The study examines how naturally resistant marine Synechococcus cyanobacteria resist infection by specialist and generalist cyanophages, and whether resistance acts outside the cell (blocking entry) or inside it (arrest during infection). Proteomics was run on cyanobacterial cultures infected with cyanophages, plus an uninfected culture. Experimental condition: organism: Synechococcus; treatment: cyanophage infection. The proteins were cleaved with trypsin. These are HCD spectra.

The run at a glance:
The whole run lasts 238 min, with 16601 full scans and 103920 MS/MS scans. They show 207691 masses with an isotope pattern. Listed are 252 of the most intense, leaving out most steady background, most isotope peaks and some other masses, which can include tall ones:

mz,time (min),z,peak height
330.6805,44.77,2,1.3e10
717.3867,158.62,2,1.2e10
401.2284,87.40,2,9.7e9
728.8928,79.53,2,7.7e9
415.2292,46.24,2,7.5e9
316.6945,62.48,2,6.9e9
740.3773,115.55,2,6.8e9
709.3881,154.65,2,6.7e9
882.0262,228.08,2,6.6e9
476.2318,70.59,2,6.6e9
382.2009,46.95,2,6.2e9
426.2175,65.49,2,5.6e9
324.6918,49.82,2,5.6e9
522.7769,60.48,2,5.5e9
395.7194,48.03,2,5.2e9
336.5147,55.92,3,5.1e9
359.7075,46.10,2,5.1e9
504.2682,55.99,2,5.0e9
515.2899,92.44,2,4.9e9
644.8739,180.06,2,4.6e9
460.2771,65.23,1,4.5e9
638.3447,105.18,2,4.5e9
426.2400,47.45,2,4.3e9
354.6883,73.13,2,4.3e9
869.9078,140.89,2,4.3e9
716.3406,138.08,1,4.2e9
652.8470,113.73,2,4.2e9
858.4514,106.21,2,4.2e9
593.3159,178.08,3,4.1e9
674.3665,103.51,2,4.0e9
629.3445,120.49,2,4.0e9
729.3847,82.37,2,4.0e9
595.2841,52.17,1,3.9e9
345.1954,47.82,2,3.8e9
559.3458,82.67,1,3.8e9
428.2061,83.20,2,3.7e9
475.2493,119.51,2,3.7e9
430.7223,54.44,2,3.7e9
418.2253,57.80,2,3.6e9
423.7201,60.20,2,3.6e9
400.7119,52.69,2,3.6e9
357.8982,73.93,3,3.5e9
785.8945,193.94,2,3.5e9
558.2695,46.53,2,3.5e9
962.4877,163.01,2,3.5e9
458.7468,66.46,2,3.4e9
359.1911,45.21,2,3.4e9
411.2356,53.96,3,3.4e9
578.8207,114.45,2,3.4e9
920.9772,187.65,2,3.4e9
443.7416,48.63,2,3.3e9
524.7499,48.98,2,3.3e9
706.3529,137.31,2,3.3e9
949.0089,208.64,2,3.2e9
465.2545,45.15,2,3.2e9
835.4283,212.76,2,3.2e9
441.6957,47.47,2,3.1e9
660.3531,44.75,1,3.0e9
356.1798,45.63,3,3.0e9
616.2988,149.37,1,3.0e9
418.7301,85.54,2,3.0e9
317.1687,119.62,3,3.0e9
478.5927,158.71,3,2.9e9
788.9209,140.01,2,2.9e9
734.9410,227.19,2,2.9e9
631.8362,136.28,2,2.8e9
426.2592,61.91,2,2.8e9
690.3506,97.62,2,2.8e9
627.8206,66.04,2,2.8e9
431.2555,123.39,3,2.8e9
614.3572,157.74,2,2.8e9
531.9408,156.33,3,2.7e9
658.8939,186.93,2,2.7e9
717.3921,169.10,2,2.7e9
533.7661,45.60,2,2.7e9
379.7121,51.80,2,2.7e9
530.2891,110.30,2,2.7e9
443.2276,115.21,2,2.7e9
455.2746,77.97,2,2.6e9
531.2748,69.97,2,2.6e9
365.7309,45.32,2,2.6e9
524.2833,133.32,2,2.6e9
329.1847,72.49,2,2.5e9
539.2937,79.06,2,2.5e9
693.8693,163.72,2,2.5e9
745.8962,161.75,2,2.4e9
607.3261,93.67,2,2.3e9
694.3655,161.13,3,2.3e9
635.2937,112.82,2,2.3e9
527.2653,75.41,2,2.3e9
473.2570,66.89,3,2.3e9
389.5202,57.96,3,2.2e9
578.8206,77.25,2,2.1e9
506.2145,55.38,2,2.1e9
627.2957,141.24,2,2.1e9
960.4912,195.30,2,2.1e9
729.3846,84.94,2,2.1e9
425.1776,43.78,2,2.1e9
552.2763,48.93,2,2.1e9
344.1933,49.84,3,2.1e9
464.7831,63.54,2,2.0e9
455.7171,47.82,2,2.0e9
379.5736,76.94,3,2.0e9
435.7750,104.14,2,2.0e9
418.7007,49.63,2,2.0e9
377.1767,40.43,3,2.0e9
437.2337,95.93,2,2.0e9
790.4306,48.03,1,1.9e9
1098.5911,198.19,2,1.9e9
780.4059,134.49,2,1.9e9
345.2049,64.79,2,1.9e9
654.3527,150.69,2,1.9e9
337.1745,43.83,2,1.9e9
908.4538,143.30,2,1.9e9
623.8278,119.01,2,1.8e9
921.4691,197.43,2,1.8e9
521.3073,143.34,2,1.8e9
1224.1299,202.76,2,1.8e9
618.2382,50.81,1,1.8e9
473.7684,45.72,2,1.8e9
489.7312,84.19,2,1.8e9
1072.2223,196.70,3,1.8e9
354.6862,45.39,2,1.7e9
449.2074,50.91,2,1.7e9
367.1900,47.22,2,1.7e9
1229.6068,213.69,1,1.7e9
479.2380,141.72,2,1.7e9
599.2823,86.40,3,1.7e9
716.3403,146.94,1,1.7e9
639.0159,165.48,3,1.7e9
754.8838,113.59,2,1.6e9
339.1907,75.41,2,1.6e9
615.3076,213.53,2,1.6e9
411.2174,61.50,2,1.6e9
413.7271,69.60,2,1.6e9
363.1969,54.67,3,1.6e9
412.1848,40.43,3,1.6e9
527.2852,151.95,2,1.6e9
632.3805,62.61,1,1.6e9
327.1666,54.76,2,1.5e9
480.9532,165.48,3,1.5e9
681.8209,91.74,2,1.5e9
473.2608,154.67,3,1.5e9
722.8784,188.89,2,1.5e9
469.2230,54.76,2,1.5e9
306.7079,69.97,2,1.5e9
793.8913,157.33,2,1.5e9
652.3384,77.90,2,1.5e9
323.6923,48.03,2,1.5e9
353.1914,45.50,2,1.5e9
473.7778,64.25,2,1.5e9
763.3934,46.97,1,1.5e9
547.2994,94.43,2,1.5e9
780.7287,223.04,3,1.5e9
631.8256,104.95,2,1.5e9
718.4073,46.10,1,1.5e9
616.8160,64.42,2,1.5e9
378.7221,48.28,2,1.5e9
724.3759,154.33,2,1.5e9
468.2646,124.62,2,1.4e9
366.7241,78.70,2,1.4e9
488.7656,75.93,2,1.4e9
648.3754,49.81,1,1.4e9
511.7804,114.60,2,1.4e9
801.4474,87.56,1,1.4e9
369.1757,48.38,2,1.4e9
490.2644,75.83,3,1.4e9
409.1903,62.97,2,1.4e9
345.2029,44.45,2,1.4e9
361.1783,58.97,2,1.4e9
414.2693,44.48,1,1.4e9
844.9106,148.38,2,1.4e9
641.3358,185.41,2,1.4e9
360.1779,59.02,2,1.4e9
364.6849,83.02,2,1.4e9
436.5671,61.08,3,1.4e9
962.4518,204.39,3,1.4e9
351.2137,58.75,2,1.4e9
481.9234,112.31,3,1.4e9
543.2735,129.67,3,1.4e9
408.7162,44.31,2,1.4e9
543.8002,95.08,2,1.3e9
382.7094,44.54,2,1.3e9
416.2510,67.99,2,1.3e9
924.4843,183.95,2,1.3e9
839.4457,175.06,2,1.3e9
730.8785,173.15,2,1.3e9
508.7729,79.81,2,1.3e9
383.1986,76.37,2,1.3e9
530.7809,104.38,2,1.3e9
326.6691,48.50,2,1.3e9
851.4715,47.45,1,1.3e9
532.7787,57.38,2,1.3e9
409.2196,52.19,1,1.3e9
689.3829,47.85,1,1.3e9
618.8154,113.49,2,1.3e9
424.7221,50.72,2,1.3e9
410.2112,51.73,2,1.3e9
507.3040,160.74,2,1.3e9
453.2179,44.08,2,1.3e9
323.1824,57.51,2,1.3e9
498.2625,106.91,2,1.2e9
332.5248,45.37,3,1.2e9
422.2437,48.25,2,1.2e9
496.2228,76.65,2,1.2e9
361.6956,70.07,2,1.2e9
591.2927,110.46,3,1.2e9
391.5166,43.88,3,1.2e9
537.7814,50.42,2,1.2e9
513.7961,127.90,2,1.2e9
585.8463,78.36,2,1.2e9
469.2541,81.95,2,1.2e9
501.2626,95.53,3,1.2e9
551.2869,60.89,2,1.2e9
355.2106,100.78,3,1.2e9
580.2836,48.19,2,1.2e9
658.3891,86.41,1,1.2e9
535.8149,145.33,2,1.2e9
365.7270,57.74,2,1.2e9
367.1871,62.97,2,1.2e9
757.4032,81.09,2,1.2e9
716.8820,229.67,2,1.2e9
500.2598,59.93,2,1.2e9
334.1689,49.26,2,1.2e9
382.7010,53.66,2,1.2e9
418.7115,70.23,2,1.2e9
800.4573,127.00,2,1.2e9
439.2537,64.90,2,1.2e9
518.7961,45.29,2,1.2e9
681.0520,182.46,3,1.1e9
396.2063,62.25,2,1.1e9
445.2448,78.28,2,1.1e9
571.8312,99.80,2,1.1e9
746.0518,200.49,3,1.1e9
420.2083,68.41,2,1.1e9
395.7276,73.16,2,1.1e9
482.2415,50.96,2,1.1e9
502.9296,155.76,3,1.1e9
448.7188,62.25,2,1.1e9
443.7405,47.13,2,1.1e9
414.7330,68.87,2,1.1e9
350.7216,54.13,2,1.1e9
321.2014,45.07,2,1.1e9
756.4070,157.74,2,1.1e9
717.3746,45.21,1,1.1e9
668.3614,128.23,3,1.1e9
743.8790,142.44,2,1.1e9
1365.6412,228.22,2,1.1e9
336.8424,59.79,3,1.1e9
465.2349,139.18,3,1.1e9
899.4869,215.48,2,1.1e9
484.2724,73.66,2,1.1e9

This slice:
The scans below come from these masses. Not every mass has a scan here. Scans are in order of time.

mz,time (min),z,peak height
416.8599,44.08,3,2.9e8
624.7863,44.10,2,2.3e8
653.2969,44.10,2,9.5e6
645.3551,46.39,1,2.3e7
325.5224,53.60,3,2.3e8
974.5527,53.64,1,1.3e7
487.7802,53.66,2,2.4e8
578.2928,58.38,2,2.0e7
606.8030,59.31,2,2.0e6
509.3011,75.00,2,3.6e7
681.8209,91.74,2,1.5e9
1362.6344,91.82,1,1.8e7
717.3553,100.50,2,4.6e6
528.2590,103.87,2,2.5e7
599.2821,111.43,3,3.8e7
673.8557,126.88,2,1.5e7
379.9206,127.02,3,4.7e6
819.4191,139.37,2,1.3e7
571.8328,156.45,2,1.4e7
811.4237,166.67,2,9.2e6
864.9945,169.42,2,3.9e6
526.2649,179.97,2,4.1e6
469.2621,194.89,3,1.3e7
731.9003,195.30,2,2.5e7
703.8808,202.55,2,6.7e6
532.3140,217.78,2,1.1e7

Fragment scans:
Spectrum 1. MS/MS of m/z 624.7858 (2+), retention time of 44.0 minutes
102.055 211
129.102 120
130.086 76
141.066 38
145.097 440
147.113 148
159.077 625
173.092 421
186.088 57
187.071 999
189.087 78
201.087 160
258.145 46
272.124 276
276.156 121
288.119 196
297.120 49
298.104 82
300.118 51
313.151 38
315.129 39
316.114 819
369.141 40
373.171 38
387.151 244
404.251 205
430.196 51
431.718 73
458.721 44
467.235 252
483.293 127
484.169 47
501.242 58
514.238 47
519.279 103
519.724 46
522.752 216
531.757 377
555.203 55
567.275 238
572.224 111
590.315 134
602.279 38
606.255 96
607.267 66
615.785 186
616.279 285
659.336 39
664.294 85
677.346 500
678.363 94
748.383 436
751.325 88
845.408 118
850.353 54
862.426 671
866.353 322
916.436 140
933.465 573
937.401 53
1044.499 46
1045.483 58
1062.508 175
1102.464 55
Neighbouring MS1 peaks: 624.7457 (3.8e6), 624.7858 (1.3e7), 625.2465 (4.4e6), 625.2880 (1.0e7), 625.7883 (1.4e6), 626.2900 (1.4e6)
Best hit: DAEANASADKEK (90%)
Ions assigned: 102.055 immonium E, 129.102 y1-H2O, 130.086 y1-NH3, 147.113 y1, 159.077 a2, 173.092 internal-AE-CO, 186.088 internal-AN, 187.071 b2, 201.087 internal-AE, 258.145 y2-H2O, 272.124 internal-AEA, 276.156 y2, 288.119 a3, 297.120 internal-EAN-H2O, 298.104 b3-H2O, 315.129 internal-EAN, 316.114 b3, 369.141 b4-H2O, 373.171 internal-DKE, 387.151 b4, 404.251 y3, 431.718 y8 2+, 458.721 y9-NH3 2+, 467.235 y9 2+, 484.169 b5-NH3, 519.279 y4, 522.752 y10-H2O 2+, 531.757 y10 2+, 555.203 b6-NH3, 567.275 y11 2+, 590.315 y5, 615.785 parent-H2O 2+, 616.279 parent-NH3 2+, 659.336 y6-H2O, 677.346 y6, 748.383 y7, 845.408 y8-NH3, 862.426 y8, 916.436 y9-NH3, 933.465 y9, 1044.499 y10-H2O, 1045.483 y10-NH3, 1062.508 y10, 1102.464 b11

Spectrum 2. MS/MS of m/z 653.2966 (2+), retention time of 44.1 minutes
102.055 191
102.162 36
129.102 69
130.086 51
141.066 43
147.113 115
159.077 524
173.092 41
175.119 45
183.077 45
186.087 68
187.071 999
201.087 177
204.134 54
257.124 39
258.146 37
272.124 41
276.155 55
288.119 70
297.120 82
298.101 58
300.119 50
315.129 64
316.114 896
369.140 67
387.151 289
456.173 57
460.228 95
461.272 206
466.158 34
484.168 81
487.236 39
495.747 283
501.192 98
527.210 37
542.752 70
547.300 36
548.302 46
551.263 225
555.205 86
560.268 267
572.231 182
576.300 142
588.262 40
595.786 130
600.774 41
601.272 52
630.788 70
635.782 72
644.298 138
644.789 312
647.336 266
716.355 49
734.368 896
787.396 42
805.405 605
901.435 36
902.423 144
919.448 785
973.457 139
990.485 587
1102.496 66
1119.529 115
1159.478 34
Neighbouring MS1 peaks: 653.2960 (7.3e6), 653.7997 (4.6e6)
Best hit: DAEANASADK(+57.02)EK (40%); something unlisted (60%)
Ions assigned: 102.055 immonium E, 129.102 y1-H2O, 130.086 y1-NH3, 147.113 y1, 159.077 a2, 173.092 internal-AE-CO, 183.077 internal-AE-H2O, 186.087 internal-AN, 187.071 b2, 201.087 internal-AE, 257.124 internal-ANA, 258.146 y2-H2O, 272.124 internal-AEA, 276.155 y2, 288.119 a3, 297.120 internal-EAN-H2O, 298.101 b3-H2O, 315.129 internal-EAN, 316.114 b3, 369.140 b4-H2O, 387.151 b4, 460.228 y8 2+, 461.272 y3, 484.168 b5-NH3, 487.236 y9-NH3 2+, 495.747 y9 2+, 501.192 b5, 551.263 y10-H2O 2+, 555.205 b6-NH3, 560.268 y10 2+, 572.231 b6, 576.300 y4, 595.786 y11 2+, 644.298 parent-H2O 2+, 644.789 parent-NH3 2+, 647.336 y5, 716.355 y6-H2O, 734.368 y6, 787.396 y7-H2O, 805.405 y7, 901.435 y8-H2O, 902.423 y8-NH3, 919.448 y8, 973.457 y9-NH3, 990.485 y9, 1102.496 y10-NH3, 1119.529 y10, 1159.478 b11

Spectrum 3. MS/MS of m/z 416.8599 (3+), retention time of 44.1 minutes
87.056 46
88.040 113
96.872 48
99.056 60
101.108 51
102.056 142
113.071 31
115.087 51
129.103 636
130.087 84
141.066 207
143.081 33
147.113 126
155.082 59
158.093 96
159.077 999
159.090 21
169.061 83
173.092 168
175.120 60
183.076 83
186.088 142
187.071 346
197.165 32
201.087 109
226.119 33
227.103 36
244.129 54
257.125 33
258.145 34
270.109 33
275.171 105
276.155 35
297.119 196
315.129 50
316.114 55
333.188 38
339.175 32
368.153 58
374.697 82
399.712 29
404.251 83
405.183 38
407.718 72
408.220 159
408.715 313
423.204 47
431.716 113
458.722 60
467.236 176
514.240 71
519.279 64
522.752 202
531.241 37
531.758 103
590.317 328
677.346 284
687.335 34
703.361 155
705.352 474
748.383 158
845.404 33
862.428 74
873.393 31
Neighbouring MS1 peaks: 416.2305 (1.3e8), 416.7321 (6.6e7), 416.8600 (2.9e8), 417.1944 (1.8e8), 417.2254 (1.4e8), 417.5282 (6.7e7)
Same neutral mass as scan 1, at another charge and at about the same time. Shared peaks include scan 1's y4, y5, y6, y7, y8, y8 2+, y9 2+ and y10 2+.
Best hit: DAEANASADKEK (90%)
Ions assigned: 87.056 immonium N, 88.040 a1, 101.108 immonium K, 102.056 immonium E, 129.103 y1-H2O, 130.087 y1-NH3, 147.113 y1, 158.093 internal-AN-CO, 159.077 a2, 169.061 b2-H2O, 173.092 internal-AE-CO, 183.076 internal-AE-H2O, 186.088 internal-AN, 187.071 b2, 201.087 internal-AE, 244.129 internal-DK, 257.125 internal-ANA, 258.145 y2-H2O, 276.155 y2, 297.119 internal-EAN-H2O, 315.129 internal-EAN, 316.114 b3, 339.175 y6 2+, 374.697 y7 2+, 404.251 y3, 423.204 y8-NH3 2+, 431.716 y8 2+, 458.722 y9-NH3 2+, 467.236 y9 2+, 519.279 y4, 522.752 y10-H2O 2+, 531.758 y10 2+, 590.317 y5, 677.346 y6, 748.383 y7, 845.404 y8-NH3, 862.428 y8

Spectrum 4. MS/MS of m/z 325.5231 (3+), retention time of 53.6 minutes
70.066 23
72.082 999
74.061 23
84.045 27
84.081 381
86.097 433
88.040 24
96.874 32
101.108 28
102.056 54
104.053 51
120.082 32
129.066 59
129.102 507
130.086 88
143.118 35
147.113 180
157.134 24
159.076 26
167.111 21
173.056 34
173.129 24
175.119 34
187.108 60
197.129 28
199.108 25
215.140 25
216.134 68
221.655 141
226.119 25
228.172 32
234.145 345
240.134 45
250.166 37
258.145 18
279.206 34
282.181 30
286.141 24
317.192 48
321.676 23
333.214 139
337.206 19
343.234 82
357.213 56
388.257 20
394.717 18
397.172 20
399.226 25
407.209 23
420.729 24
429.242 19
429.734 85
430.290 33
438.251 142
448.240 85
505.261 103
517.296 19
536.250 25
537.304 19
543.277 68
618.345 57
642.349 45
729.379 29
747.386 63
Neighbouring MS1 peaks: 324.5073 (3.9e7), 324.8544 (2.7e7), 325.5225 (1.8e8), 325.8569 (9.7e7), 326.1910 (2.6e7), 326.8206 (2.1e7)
Best hit: VKELGDVSK (99%)
Ions assigned: 72.082 immonium V, 74.061 y1 2+, 84.045 immonium E-H2O, 84.081 immonium K-NH3, 86.097 immonium L/I, 88.040 immonium D, 101.108 immonium K, 102.056 immonium E, 129.102 y1-H2O, 130.086 y1-NH3, 147.113 y1, 167.111 y3 2+, 173.056 internal-GD, 187.108 internal-VS, 216.134 y2-H2O, 228.172 b2, 234.145 y2, 240.134 internal-KE-H2O, 258.145 internal-KE, 286.141 internal-LGD, 321.676 b6 2+, 333.214 y3, 357.213 b3, 429.242 y8-H2O 2+, 429.734 y8-NH3 2+, 438.251 y8 2+, 448.240 y4, 505.261 y5, 618.345 y6, 642.349 b6, 729.379 y7-H2O, 747.386 y7

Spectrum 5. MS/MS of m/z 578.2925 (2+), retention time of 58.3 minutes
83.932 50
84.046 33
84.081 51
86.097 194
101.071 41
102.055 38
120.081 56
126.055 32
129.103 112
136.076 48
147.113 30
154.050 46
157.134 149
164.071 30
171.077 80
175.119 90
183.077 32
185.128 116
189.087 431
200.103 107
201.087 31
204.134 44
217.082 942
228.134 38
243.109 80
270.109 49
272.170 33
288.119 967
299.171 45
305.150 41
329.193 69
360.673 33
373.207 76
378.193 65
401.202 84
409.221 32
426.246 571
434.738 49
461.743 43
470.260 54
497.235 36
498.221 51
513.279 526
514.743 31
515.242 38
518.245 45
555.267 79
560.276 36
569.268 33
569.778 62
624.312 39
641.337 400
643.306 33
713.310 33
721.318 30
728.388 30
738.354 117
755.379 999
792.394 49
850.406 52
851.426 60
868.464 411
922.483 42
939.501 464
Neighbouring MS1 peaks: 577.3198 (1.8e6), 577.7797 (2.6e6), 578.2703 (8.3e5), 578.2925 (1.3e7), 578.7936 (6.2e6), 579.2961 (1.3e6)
Best hit: SEALNQSPGPR (99%)
Ions assigned: 84.046 immonium E-H2O, 86.097 immonium L/I, 101.071 immonium Q, 102.055 immonium E, 157.134 internal-AL-CO, 175.119 y1, 183.077 internal-EA-H2O, 185.128 internal-AL, 189.087 a2, 201.087 internal-EA, 217.082 b2, 228.134 internal-LN, 243.109 internal-NQ, 270.109 b3-H2O, 272.170 y2, 288.119 b3, 299.171 internal-ALN, 329.193 y3, 373.207 a4, 378.193 y7 2+, 401.202 b4, 409.221 y4-NH3, 426.246 y4, 434.738 y8 2+, 461.743 y9-NH3 2+, 497.235 b5-H2O, 498.221 b5-NH3, 513.279 y5, 515.242 b5, 569.778 parent-NH3 2+, 624.312 y6-NH3, 641.337 y6, 643.306 b6, 713.310 b7-NH3, 738.354 y7-NH3, 755.379 y7, 868.464 y8, 939.501 y9

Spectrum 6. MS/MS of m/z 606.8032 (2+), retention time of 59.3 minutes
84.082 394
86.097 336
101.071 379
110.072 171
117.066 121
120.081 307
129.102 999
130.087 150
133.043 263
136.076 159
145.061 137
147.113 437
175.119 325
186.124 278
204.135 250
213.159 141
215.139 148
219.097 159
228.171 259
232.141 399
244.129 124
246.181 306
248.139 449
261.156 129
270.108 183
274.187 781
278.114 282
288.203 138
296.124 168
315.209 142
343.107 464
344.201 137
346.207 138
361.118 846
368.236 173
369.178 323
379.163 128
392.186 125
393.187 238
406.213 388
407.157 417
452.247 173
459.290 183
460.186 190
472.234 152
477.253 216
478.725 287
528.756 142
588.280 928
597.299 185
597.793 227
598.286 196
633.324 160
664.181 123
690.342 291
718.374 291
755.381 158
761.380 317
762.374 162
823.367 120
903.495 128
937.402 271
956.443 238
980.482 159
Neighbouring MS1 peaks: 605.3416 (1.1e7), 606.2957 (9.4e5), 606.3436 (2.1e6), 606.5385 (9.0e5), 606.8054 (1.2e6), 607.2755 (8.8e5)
Best hit: none found

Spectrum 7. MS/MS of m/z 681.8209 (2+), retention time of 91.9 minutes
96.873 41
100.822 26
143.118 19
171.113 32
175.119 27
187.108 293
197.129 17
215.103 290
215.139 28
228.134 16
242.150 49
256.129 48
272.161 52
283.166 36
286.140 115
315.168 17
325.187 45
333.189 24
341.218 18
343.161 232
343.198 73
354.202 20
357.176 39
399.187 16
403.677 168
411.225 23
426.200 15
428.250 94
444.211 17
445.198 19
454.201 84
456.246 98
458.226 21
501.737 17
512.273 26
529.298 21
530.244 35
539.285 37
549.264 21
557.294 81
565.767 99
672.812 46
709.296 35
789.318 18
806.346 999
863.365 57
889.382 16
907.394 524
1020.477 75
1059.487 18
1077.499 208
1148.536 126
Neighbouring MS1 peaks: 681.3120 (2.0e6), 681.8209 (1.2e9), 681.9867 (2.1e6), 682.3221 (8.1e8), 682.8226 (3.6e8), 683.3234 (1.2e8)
Best hit: DVAGLTPC(+57.02)SESAR (99%)
Ions assigned: 143.118 internal-VA-CO, 171.113 internal-VA, 175.119 y1, 187.108 a2, 197.129 internal-LT-H2O, 215.103 b2, 215.139 internal-LT, 228.134 internal-VAG, 242.150 internal-AGL, 272.161 internal-GLT, 286.140 b3, 315.168 a4, 333.189 y3, 341.218 internal-VAGL, 343.161 b4, 343.198 internal-AGLT, 403.677 y7 2+, 428.250 a5, 454.201 y8 2+, 456.246 b5, 501.737 y9-H2O 2+, 529.298 a6, 530.244 y10-H2O 2+, 539.285 b6-H2O, 549.264 y5, 557.294 b6, 565.767 y11-H2O 2+, 672.812 parent-H2O 2+, 709.296 y6, 789.318 y7-NH3, 806.346 y7, 889.382 y8-H2O, 907.394 y8, 1020.477 y9, 1059.487 y10-H2O, 1077.499 y10, 1148.536 y11

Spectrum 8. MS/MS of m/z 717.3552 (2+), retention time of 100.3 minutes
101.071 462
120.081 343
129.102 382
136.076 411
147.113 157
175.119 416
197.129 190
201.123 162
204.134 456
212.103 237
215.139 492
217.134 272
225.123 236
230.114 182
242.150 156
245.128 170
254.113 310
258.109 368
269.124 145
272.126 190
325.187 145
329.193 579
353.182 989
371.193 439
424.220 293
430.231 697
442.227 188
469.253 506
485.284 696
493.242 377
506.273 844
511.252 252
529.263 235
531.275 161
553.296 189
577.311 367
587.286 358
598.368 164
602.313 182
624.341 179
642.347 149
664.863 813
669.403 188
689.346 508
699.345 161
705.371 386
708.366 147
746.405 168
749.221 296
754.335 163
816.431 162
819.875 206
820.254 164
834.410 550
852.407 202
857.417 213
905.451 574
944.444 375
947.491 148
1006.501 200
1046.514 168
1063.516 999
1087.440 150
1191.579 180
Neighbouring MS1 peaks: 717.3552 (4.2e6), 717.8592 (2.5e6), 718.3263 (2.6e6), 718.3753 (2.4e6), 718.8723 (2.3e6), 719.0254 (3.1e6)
Best hit: ELQGTAEQAPFSR (99%)
Ions assigned: 101.071 immonium Q, 120.081 immonium F, 175.119 y1, 212.103 internal-GTA-H2O, 215.139 a2, 225.123 b2-H2O, 230.114 internal-GTA, 245.128 y2-NH3, 371.193 b3, 506.273 y4, 511.252 b5-H2O, 529.263 b5, 577.311 y5, 587.286 y11-H2O 2+, 705.371 y6, 834.410 y7, 905.451 y8, 1006.501 y9, 1063.516 y10, 1191.579 y11

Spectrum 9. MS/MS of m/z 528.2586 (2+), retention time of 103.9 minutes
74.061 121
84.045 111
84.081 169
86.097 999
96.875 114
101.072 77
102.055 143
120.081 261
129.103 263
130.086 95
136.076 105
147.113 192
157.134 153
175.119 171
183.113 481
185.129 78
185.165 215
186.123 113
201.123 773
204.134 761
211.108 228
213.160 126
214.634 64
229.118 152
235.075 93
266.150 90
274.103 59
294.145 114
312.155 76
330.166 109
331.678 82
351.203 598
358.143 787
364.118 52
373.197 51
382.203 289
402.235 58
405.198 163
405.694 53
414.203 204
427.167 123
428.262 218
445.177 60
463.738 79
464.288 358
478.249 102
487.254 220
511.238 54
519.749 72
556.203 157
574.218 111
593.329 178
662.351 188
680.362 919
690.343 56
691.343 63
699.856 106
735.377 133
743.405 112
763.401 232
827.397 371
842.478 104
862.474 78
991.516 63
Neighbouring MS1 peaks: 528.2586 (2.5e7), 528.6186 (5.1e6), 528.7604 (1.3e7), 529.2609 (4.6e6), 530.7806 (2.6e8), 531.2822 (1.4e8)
Best hit: EVM(+15.99)SELFGK (99%)
Ions assigned: 84.045 immonium E-H2O, 84.081 immonium K-NH3, 86.097 immonium L/I, 102.055 a1, 120.081 immonium F, 129.103 y1-H2O, 130.086 y1-NH3, 147.113 y1, 186.123 y2-H2O, 201.123 a2, 204.134 y2, 211.108 b2-H2O, 229.118 b2, 235.075 internal-M(+15.99)S, 312.155 b3-CH4SO, 330.166 internal-SEL, 331.678 y6-H2O 2+, 351.203 y3, 358.143 b3-H2O, 364.118 internal-M(+15.99)SE, 382.203 y7-CH4SO 2+, 405.198 y7-H2O 2+, 414.203 y7 2+, 445.177 b4-H2O, 463.738 y8 2+, 464.288 y4, 519.749 parent-NH3 2+, 574.218 b5-H2O, 593.329 y5, 662.351 y6-H2O, 680.362 y6, 763.401 y7-CH4SO, 827.397 y7, 862.474 y8-CH4SO

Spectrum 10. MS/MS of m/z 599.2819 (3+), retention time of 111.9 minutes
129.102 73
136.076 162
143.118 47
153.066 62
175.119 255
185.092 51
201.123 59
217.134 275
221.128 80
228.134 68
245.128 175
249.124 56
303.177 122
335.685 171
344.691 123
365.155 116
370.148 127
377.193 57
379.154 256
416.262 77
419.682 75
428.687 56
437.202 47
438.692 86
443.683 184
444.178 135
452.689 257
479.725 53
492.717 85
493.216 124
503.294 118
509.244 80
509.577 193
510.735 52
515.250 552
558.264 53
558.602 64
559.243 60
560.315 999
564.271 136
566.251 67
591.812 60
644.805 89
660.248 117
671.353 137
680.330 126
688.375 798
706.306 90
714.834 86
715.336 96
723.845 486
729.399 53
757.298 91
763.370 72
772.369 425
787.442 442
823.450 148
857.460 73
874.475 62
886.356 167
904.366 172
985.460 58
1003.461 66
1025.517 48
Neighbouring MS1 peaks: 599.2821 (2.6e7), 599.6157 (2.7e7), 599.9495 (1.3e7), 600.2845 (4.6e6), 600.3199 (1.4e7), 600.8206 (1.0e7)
Best hit: none found

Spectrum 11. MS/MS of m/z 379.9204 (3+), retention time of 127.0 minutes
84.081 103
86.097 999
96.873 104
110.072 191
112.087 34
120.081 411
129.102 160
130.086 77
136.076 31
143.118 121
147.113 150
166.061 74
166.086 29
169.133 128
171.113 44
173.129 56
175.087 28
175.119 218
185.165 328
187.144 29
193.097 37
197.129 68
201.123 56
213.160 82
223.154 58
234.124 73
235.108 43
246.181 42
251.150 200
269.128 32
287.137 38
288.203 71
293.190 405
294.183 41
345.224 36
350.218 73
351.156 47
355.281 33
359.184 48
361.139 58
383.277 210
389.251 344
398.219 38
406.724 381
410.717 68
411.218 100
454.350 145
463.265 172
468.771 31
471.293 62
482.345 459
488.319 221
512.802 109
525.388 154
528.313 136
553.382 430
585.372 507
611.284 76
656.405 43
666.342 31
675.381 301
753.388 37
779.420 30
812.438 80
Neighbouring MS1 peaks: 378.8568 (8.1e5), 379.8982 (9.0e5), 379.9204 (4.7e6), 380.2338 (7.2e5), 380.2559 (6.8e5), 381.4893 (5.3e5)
Best hit: RLLVAPVTLR (99%)
Ions assigned: 86.097 immonium L/I, 112.087 immonium R-NH3, 143.118 internal-VA-CO, 169.133 internal-PV-CO, 171.113 internal-VA, 173.129 internal-VT-CO, 175.119 y1, 185.165 internal-LV-CO, 197.129 internal-PV, 201.123 internal-VT, 213.160 internal-LV, 288.203 y2, 293.190 y5 2+, 355.281 a3, 383.277 b3, 389.251 y3, 454.350 a4, 471.293 y4-NH3, 482.345 b4, 488.319 y4, 525.388 a5, 553.382 b5, 585.372 y5, 656.405 y6

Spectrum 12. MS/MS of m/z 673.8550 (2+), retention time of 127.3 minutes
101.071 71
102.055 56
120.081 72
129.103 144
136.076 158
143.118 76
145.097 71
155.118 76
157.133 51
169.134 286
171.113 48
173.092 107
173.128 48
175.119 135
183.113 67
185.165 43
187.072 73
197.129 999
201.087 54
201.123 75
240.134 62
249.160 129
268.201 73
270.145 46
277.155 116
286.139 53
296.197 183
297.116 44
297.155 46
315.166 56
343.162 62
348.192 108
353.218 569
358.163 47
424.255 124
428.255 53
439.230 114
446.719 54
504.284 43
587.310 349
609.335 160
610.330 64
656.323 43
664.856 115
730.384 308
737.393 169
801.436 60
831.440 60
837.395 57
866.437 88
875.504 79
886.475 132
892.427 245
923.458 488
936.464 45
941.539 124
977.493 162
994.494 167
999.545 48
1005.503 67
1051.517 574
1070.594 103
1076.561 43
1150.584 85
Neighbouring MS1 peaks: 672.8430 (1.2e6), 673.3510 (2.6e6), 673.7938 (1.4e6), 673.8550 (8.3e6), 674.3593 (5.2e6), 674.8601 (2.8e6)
Best hit: (+26.02)-LGVGAGEQGLTYR (90%)
Ions assigned: 101.071 immonium Q, 102.055 immonium E, 136.076 immonium Y, 143.118 internal-GL-CO, 169.134 a2, 171.113 internal-GL, 175.119 y1, 187.072 internal-GE, 197.129 b2, 268.201 a3, 296.197 b3, 353.218 b4, 424.255 b5, 439.230 y3, 609.335 y5, 664.856 parent-H2O 2+, 737.393 y6, 866.437 y7, 923.458 y8, 994.494 y9, 1051.517 y10, 1150.584 y11

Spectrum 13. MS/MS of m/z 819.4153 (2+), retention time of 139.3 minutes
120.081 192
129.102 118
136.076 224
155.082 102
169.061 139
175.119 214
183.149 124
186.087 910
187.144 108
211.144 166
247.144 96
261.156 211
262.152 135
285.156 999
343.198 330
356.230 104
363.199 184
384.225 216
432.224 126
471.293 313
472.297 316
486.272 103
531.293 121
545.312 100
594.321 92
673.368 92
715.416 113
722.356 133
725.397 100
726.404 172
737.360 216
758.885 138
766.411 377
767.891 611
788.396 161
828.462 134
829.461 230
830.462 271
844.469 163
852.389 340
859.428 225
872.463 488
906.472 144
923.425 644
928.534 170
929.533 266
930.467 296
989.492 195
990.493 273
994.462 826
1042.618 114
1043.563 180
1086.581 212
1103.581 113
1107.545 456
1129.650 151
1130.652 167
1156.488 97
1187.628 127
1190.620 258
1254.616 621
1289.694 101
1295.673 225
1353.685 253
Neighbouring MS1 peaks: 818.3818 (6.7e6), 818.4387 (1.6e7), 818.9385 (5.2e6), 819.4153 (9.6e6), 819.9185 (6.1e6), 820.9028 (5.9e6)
Best hit: GQVVFLAADQM(+15.99)VTSR (90%)
Ions assigned: 120.081 immonium F, 169.061 b2-NH3, 175.119 y1, 186.087 b2, 247.144 internal-VF, 262.152 y2, 285.156 b3, 356.230 a4, 363.199 y3, 384.225 b4, 531.293 b5, 673.368 y6-CH4SO, 715.416 b7, 737.360 y6, 852.389 y7, 859.428 y8-CH4SO, 923.425 y8, 930.467 y9-CH4SO, 994.462 y9, 1107.545 y10, 1190.620 y11-CH4SO, 1254.616 y11, 1289.694 y12-CH4SO, 1353.685 y12

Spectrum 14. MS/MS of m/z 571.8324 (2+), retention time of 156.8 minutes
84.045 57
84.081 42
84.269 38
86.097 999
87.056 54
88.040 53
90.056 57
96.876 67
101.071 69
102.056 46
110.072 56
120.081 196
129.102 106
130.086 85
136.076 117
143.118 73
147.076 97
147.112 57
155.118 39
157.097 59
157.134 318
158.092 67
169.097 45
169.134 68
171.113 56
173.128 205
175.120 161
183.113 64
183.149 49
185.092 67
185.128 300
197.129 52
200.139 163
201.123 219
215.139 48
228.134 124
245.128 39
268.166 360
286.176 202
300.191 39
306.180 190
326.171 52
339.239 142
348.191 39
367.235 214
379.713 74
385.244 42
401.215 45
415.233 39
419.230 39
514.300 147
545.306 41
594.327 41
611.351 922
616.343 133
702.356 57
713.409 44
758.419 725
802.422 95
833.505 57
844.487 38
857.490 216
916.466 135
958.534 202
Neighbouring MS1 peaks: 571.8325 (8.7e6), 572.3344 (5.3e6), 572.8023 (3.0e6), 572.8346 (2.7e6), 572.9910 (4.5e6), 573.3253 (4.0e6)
Best hit: ALTVFPPIER (99%)
Ions assigned: 84.045 immonium E-H2O, 86.097 immonium L/I, 102.056 immonium E, 120.081 immonium F, 157.134 a2, 158.092 y1-NH3, 173.128 internal-TV-CO, 175.120 y1, 183.113 internal-TV-H2O, 185.128 b2, 197.129 internal-LT-H2O, 201.123 internal-TV, 215.139 internal-LT, 245.128 internal-FP, 268.166 b3-H2O, 286.176 b3, 306.180 y5 2+, 348.191 internal-TVF, 367.235 b4-H2O, 379.713 y6 2+, 385.244 b4, 514.300 y4, 594.327 y5-NH3, 611.351 y5, 758.419 y6, 857.490 y7, 958.534 y8
Further peaks fit a co-eluting peptide: NLNWAELAGR (2+, m/z 572.30): 228.134 b2, 545.306 y5, 616.343 y6, 802.422 y7, 916.466 y8

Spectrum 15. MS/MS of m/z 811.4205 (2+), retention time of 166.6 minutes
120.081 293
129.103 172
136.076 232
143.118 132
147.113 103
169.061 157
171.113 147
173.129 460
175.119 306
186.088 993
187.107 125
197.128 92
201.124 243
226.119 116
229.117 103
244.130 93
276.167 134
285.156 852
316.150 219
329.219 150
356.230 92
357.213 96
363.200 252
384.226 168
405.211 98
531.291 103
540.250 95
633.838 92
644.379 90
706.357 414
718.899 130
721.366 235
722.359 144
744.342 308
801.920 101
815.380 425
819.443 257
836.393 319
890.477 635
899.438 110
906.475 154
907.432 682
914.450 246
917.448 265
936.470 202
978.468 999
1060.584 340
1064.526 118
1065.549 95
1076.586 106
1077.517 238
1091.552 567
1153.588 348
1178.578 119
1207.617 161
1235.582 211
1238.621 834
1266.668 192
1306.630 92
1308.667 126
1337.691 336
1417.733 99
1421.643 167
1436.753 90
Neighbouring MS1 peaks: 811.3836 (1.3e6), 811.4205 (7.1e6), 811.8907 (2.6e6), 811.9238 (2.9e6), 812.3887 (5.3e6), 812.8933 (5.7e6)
Compared with scan 13, this peptide measures about 15.99 Da lighter. Shared peaks include that scan's b2, b3, b4, b5, y1 and y3. Shifted by that mass: scan 13's y6 to 721.366, y7 to 836.393, y8 to 907.432, y9 to 978.468, y10 to 1091.552.
Best hit: GQVVFLAADQMVTSR (99%)
Ions assigned: 120.081 immonium F, 169.061 b2-NH3, 173.129 internal-VT-CO, 175.119 y1, 186.088 b2, 201.124 internal-VT, 285.156 b3, 356.230 a4, 363.200 y3, 384.226 b4, 531.291 b5, 644.379 b6, 721.366 y6, 836.393 y7, 907.432 y8, 978.468 y9, 1091.552 y10, 1238.621 y11, 1337.691 y12, 1436.753 y13

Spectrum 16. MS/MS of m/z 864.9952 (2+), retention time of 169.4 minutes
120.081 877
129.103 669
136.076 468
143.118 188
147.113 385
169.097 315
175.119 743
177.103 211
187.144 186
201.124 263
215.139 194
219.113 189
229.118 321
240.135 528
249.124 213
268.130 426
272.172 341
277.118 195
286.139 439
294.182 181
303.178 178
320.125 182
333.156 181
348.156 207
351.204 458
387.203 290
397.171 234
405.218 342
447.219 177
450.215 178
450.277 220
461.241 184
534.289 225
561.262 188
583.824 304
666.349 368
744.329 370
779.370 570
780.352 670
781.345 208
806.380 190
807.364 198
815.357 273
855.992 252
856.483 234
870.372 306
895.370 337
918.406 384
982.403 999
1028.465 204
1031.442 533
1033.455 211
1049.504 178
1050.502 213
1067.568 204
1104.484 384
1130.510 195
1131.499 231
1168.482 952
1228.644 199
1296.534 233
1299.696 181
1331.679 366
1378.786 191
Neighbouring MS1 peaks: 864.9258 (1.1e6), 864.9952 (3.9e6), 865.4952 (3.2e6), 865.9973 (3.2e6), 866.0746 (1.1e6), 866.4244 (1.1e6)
Best hit: RPFVVAPDGQVLVGFK (90%)
Ions assigned: 120.081 immonium F, 129.103 y1-H2O, 147.113 y1, 294.182 y2, 351.204 y3, 450.277 y4, 534.289 b10 2+, 583.824 b11 2+, 855.992 parent-H2O 2+, 856.483 parent-NH3 2+, 1067.568 b10, 1378.786 b13

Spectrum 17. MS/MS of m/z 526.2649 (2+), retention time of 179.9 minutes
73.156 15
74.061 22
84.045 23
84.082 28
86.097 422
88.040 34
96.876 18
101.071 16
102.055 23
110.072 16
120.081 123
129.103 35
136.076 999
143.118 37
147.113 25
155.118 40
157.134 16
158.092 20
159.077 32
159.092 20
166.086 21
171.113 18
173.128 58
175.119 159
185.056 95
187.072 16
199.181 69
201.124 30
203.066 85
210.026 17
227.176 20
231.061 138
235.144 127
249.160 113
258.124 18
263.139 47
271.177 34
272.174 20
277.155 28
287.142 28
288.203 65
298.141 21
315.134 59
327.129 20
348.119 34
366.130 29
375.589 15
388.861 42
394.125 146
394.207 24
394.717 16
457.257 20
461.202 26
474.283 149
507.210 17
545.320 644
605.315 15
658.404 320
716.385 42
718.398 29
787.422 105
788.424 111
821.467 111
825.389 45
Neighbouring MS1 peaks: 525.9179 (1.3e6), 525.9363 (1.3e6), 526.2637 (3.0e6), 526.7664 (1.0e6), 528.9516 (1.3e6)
Best hit: DDYIAWLR (99%)
Ions assigned: 86.097 immonium L/I, 88.040 a1, 136.076 immonium Y, 158.092 y1-NH3, 159.092 immonium W, 175.119 y1, 203.066 a2, 231.061 b2, 249.160 internal-YI-CO, 258.124 internal-AW, 271.177 y2-NH3, 277.155 internal-YI, 288.203 y2, 366.130 a3, 394.125 b3, 457.257 y3-NH3, 474.283 y3, 507.210 b4, 545.320 y4, 658.404 y5, 821.467 y6

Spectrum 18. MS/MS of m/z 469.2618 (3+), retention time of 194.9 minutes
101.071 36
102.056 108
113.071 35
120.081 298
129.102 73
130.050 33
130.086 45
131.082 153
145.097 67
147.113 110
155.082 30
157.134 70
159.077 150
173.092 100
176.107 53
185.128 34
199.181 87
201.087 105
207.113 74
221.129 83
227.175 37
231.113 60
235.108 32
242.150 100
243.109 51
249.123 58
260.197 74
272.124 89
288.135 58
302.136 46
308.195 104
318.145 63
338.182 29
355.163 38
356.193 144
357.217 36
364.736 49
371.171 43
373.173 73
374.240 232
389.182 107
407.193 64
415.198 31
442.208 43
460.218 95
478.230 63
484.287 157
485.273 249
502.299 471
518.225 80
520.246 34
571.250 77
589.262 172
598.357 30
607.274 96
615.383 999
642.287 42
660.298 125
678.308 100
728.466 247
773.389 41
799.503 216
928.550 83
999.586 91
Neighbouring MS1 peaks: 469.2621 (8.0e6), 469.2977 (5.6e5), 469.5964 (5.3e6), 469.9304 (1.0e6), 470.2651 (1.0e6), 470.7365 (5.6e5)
Best hit: ASFTAEALLQNLK (99%)
Ions assigned: 101.071 immonium Q, 102.056 immonium E, 120.081 immonium F, 129.102 y1-H2O, 130.086 y1-NH3, 131.082 a2, 145.097 internal-TA-CO, 147.113 y1, 155.082 internal-TA-H2O, 157.134 internal-AL-CO, 159.077 b2, 173.092 internal-TA, 185.128 internal-AL, 199.181 internal-LL-CO, 201.087 internal-AE, 207.113 internal-SF-CO, 221.129 internal-FT-CO, 227.175 internal-LL, 231.113 internal-FT-H2O, 235.108 internal-SF, 242.150 internal-LQ, 243.109 internal-QN, 249.123 internal-FT, 260.197 y2, 272.124 internal-AEA, 288.135 b3-H2O, 302.136 internal-TAE, 308.195 y5 2+, 356.193 internal-LQN, 357.217 y3-NH3, 364.736 y6 2+, 373.173 internal-TAEA, 374.240 y3, 389.182 b4-H2O, 407.193 b4, 460.218 b5-H2O, 478.230 b5, 484.287 y4-H2O, 485.273 y4-NH3, 502.299 y4, 589.262 b6-H2O, 598.357 y5-NH3, 607.274 b6, 615.383 y5, 660.298 b7-H2O, 678.308 b7, 728.466 y6, 773.389 b8-H2O, 799.503 y7, 928.550 y8, 999.586 y9

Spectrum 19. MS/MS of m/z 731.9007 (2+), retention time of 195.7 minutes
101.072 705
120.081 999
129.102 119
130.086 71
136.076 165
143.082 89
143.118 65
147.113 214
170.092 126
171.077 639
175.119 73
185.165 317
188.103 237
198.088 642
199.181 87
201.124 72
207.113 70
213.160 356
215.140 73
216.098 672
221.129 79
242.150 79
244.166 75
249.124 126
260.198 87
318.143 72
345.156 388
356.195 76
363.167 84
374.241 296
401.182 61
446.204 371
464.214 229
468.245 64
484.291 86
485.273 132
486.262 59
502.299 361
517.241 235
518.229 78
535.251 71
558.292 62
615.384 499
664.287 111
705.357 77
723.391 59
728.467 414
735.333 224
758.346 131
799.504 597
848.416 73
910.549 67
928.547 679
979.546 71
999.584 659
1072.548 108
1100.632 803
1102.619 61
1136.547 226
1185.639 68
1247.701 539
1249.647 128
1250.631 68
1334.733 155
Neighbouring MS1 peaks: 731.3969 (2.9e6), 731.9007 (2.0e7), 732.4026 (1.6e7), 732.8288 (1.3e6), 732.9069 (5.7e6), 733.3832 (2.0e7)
Against scan 18, this peptide measures about 57.02 Da heavier. The peaks in common include scan 18's y2, y3, y4, y5, y6, y7, y8 and y9. Moved by the same mass: that scan's b2 to 216.098, b4 to 464.214, b5 to 535.251, b7 to 735.333.
Best hit: (+57.02)-ASFTAEALLQNLK (90%)
Ions assigned: 101.072 a1, 120.081 immonium F, 129.102 y1-H2O, 130.086 y1-NH3, 147.113 y1, 188.103 a2, 198.088 b2-H2O, 216.098 b2, 221.129 internal-FT-CO, 242.150 internal-LQ, 249.124 internal-FT, 260.198 y2, 345.156 b3-H2O, 356.195 internal-LQN, 363.167 b3, 374.241 y3, 446.204 b4-H2O, 464.214 b4, 484.291 y4-H2O, 485.273 y4-NH3, 502.299 y4, 517.241 b5-H2O, 535.251 b5, 615.384 y5, 723.391 parent-NH3 2+, 728.467 y6, 735.333 b7, 799.504 y7, 848.416 b8, 928.547 y8, 999.584 y9, 1100.632 y10, 1247.701 y11, 1334.733 y12

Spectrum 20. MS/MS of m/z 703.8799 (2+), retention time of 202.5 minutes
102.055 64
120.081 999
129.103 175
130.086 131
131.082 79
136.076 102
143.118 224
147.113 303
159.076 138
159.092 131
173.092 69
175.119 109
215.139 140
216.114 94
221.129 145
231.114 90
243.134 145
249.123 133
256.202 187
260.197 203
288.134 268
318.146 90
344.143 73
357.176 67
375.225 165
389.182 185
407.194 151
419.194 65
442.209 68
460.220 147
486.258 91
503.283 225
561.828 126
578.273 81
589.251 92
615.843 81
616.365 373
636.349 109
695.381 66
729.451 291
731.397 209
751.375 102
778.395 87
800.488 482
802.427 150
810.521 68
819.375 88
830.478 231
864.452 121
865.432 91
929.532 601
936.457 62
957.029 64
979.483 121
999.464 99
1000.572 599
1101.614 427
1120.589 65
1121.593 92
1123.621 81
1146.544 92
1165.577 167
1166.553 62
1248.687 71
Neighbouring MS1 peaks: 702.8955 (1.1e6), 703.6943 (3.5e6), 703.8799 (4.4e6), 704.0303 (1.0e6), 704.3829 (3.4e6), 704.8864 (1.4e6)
Relative to scan 18, this peptide measures about 0.98 Da heavier. Recurring here: that scan's b2, b4, y1 and y2. Moved by the same mass: that scan's y3 to 375.225, y4 to 503.283, y5 to 616.365, y6 to 729.451, y7 to 800.488.
Best hit: ASFTAEALLQN(+0.98)LK (99%)
Ions assigned: 102.055 immonium E, 120.081 immonium F, 129.103 y1-H2O, 130.086 y1-NH3, 131.082 a2, 147.113 y1, 159.076 b2, 173.092 internal-TA, 221.129 internal-FT-CO, 231.114 internal-FT-H2O, 249.123 internal-FT, 260.197 y2, 288.134 b3-H2O, 357.176 internal-LQN(+0.98), 375.225 y3, 389.182 b4-H2O, 407.194 b4, 460.220 b5-H2O, 486.258 y4-NH3, 503.283 y4, 615.843 y11-H2O 2+, 616.365 y5, 729.451 y6, 800.488 y7, 929.532 y8, 1000.572 y9, 1101.614 y10, 1248.687 y11

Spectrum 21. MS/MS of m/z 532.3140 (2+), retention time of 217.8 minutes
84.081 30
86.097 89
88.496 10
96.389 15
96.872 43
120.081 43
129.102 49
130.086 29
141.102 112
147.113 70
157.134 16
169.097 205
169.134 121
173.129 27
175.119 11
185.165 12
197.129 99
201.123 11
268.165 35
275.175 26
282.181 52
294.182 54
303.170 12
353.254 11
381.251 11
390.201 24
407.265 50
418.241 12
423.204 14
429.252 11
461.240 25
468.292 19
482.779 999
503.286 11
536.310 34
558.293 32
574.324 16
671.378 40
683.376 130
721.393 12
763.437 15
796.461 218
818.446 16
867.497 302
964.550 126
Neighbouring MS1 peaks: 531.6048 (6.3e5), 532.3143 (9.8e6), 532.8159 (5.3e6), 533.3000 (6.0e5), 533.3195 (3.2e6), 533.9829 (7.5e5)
Best hit: VPALFELFK (99%)
Ions assigned: 84.081 immonium K-NH3, 86.097 immonium L/I, 120.081 immonium F, 129.102 y1-H2O, 130.086 y1-NH3, 141.102 internal-PA-CO, 147.113 y1, 169.097 internal-PA, 169.134 a2, 197.129 b2, 268.165 b3, 282.181 internal-PAL, 294.182 y2, 353.254 a4, 381.251 b4, 390.201 internal-LFE, 407.265 y3, 429.252 internal-PALF, 461.240 internal-ALFE, 482.779 y8 2+, 503.286 internal-LFEL, 536.310 y4, 558.293 internal-PALFE, 671.378 internal-PALFEL, 683.376 y5, 796.461 y6, 867.497 y7, 964.550 y8

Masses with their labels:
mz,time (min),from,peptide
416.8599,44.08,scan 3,DAEANASADKEK
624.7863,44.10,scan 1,DAEANASADKEK
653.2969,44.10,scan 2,DAEANASADK(+57.02)EK (only a guess)
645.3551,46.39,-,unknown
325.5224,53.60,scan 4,VKELGDVSK
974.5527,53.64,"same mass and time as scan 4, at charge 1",VKELGDVSK
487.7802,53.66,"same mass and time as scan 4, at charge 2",VKELGDVSK
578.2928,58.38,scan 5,SEALNQSPGPR
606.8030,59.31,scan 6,unknown
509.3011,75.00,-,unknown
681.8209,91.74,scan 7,DVAGLTPC(+57.02)SESAR
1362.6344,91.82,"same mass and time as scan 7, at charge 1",DVAGLTPC(+57.02)SESAR
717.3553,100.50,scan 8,ELQGTAEQAPFSR
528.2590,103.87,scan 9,EVM(+15.99)SELFGK
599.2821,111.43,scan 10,unknown
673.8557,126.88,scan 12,(+26.02)-LGVGAGEQGLTYR
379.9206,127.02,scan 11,RLLVAPVTLR
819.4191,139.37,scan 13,GQVVFLAADQM(+15.99)VTSR
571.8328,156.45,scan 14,ALTVFPPIER
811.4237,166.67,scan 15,GQVVFLAADQMVTSR
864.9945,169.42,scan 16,RPFVVAPDGQVLVGFK
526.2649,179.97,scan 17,DDYIAWLR
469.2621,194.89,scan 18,ASFTAEALLQNLK
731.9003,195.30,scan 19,(+57.02)-ASFTAEALLQNLK
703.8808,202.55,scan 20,ASFTAEALLQN(+0.98)LK
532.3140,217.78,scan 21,VPALFELFK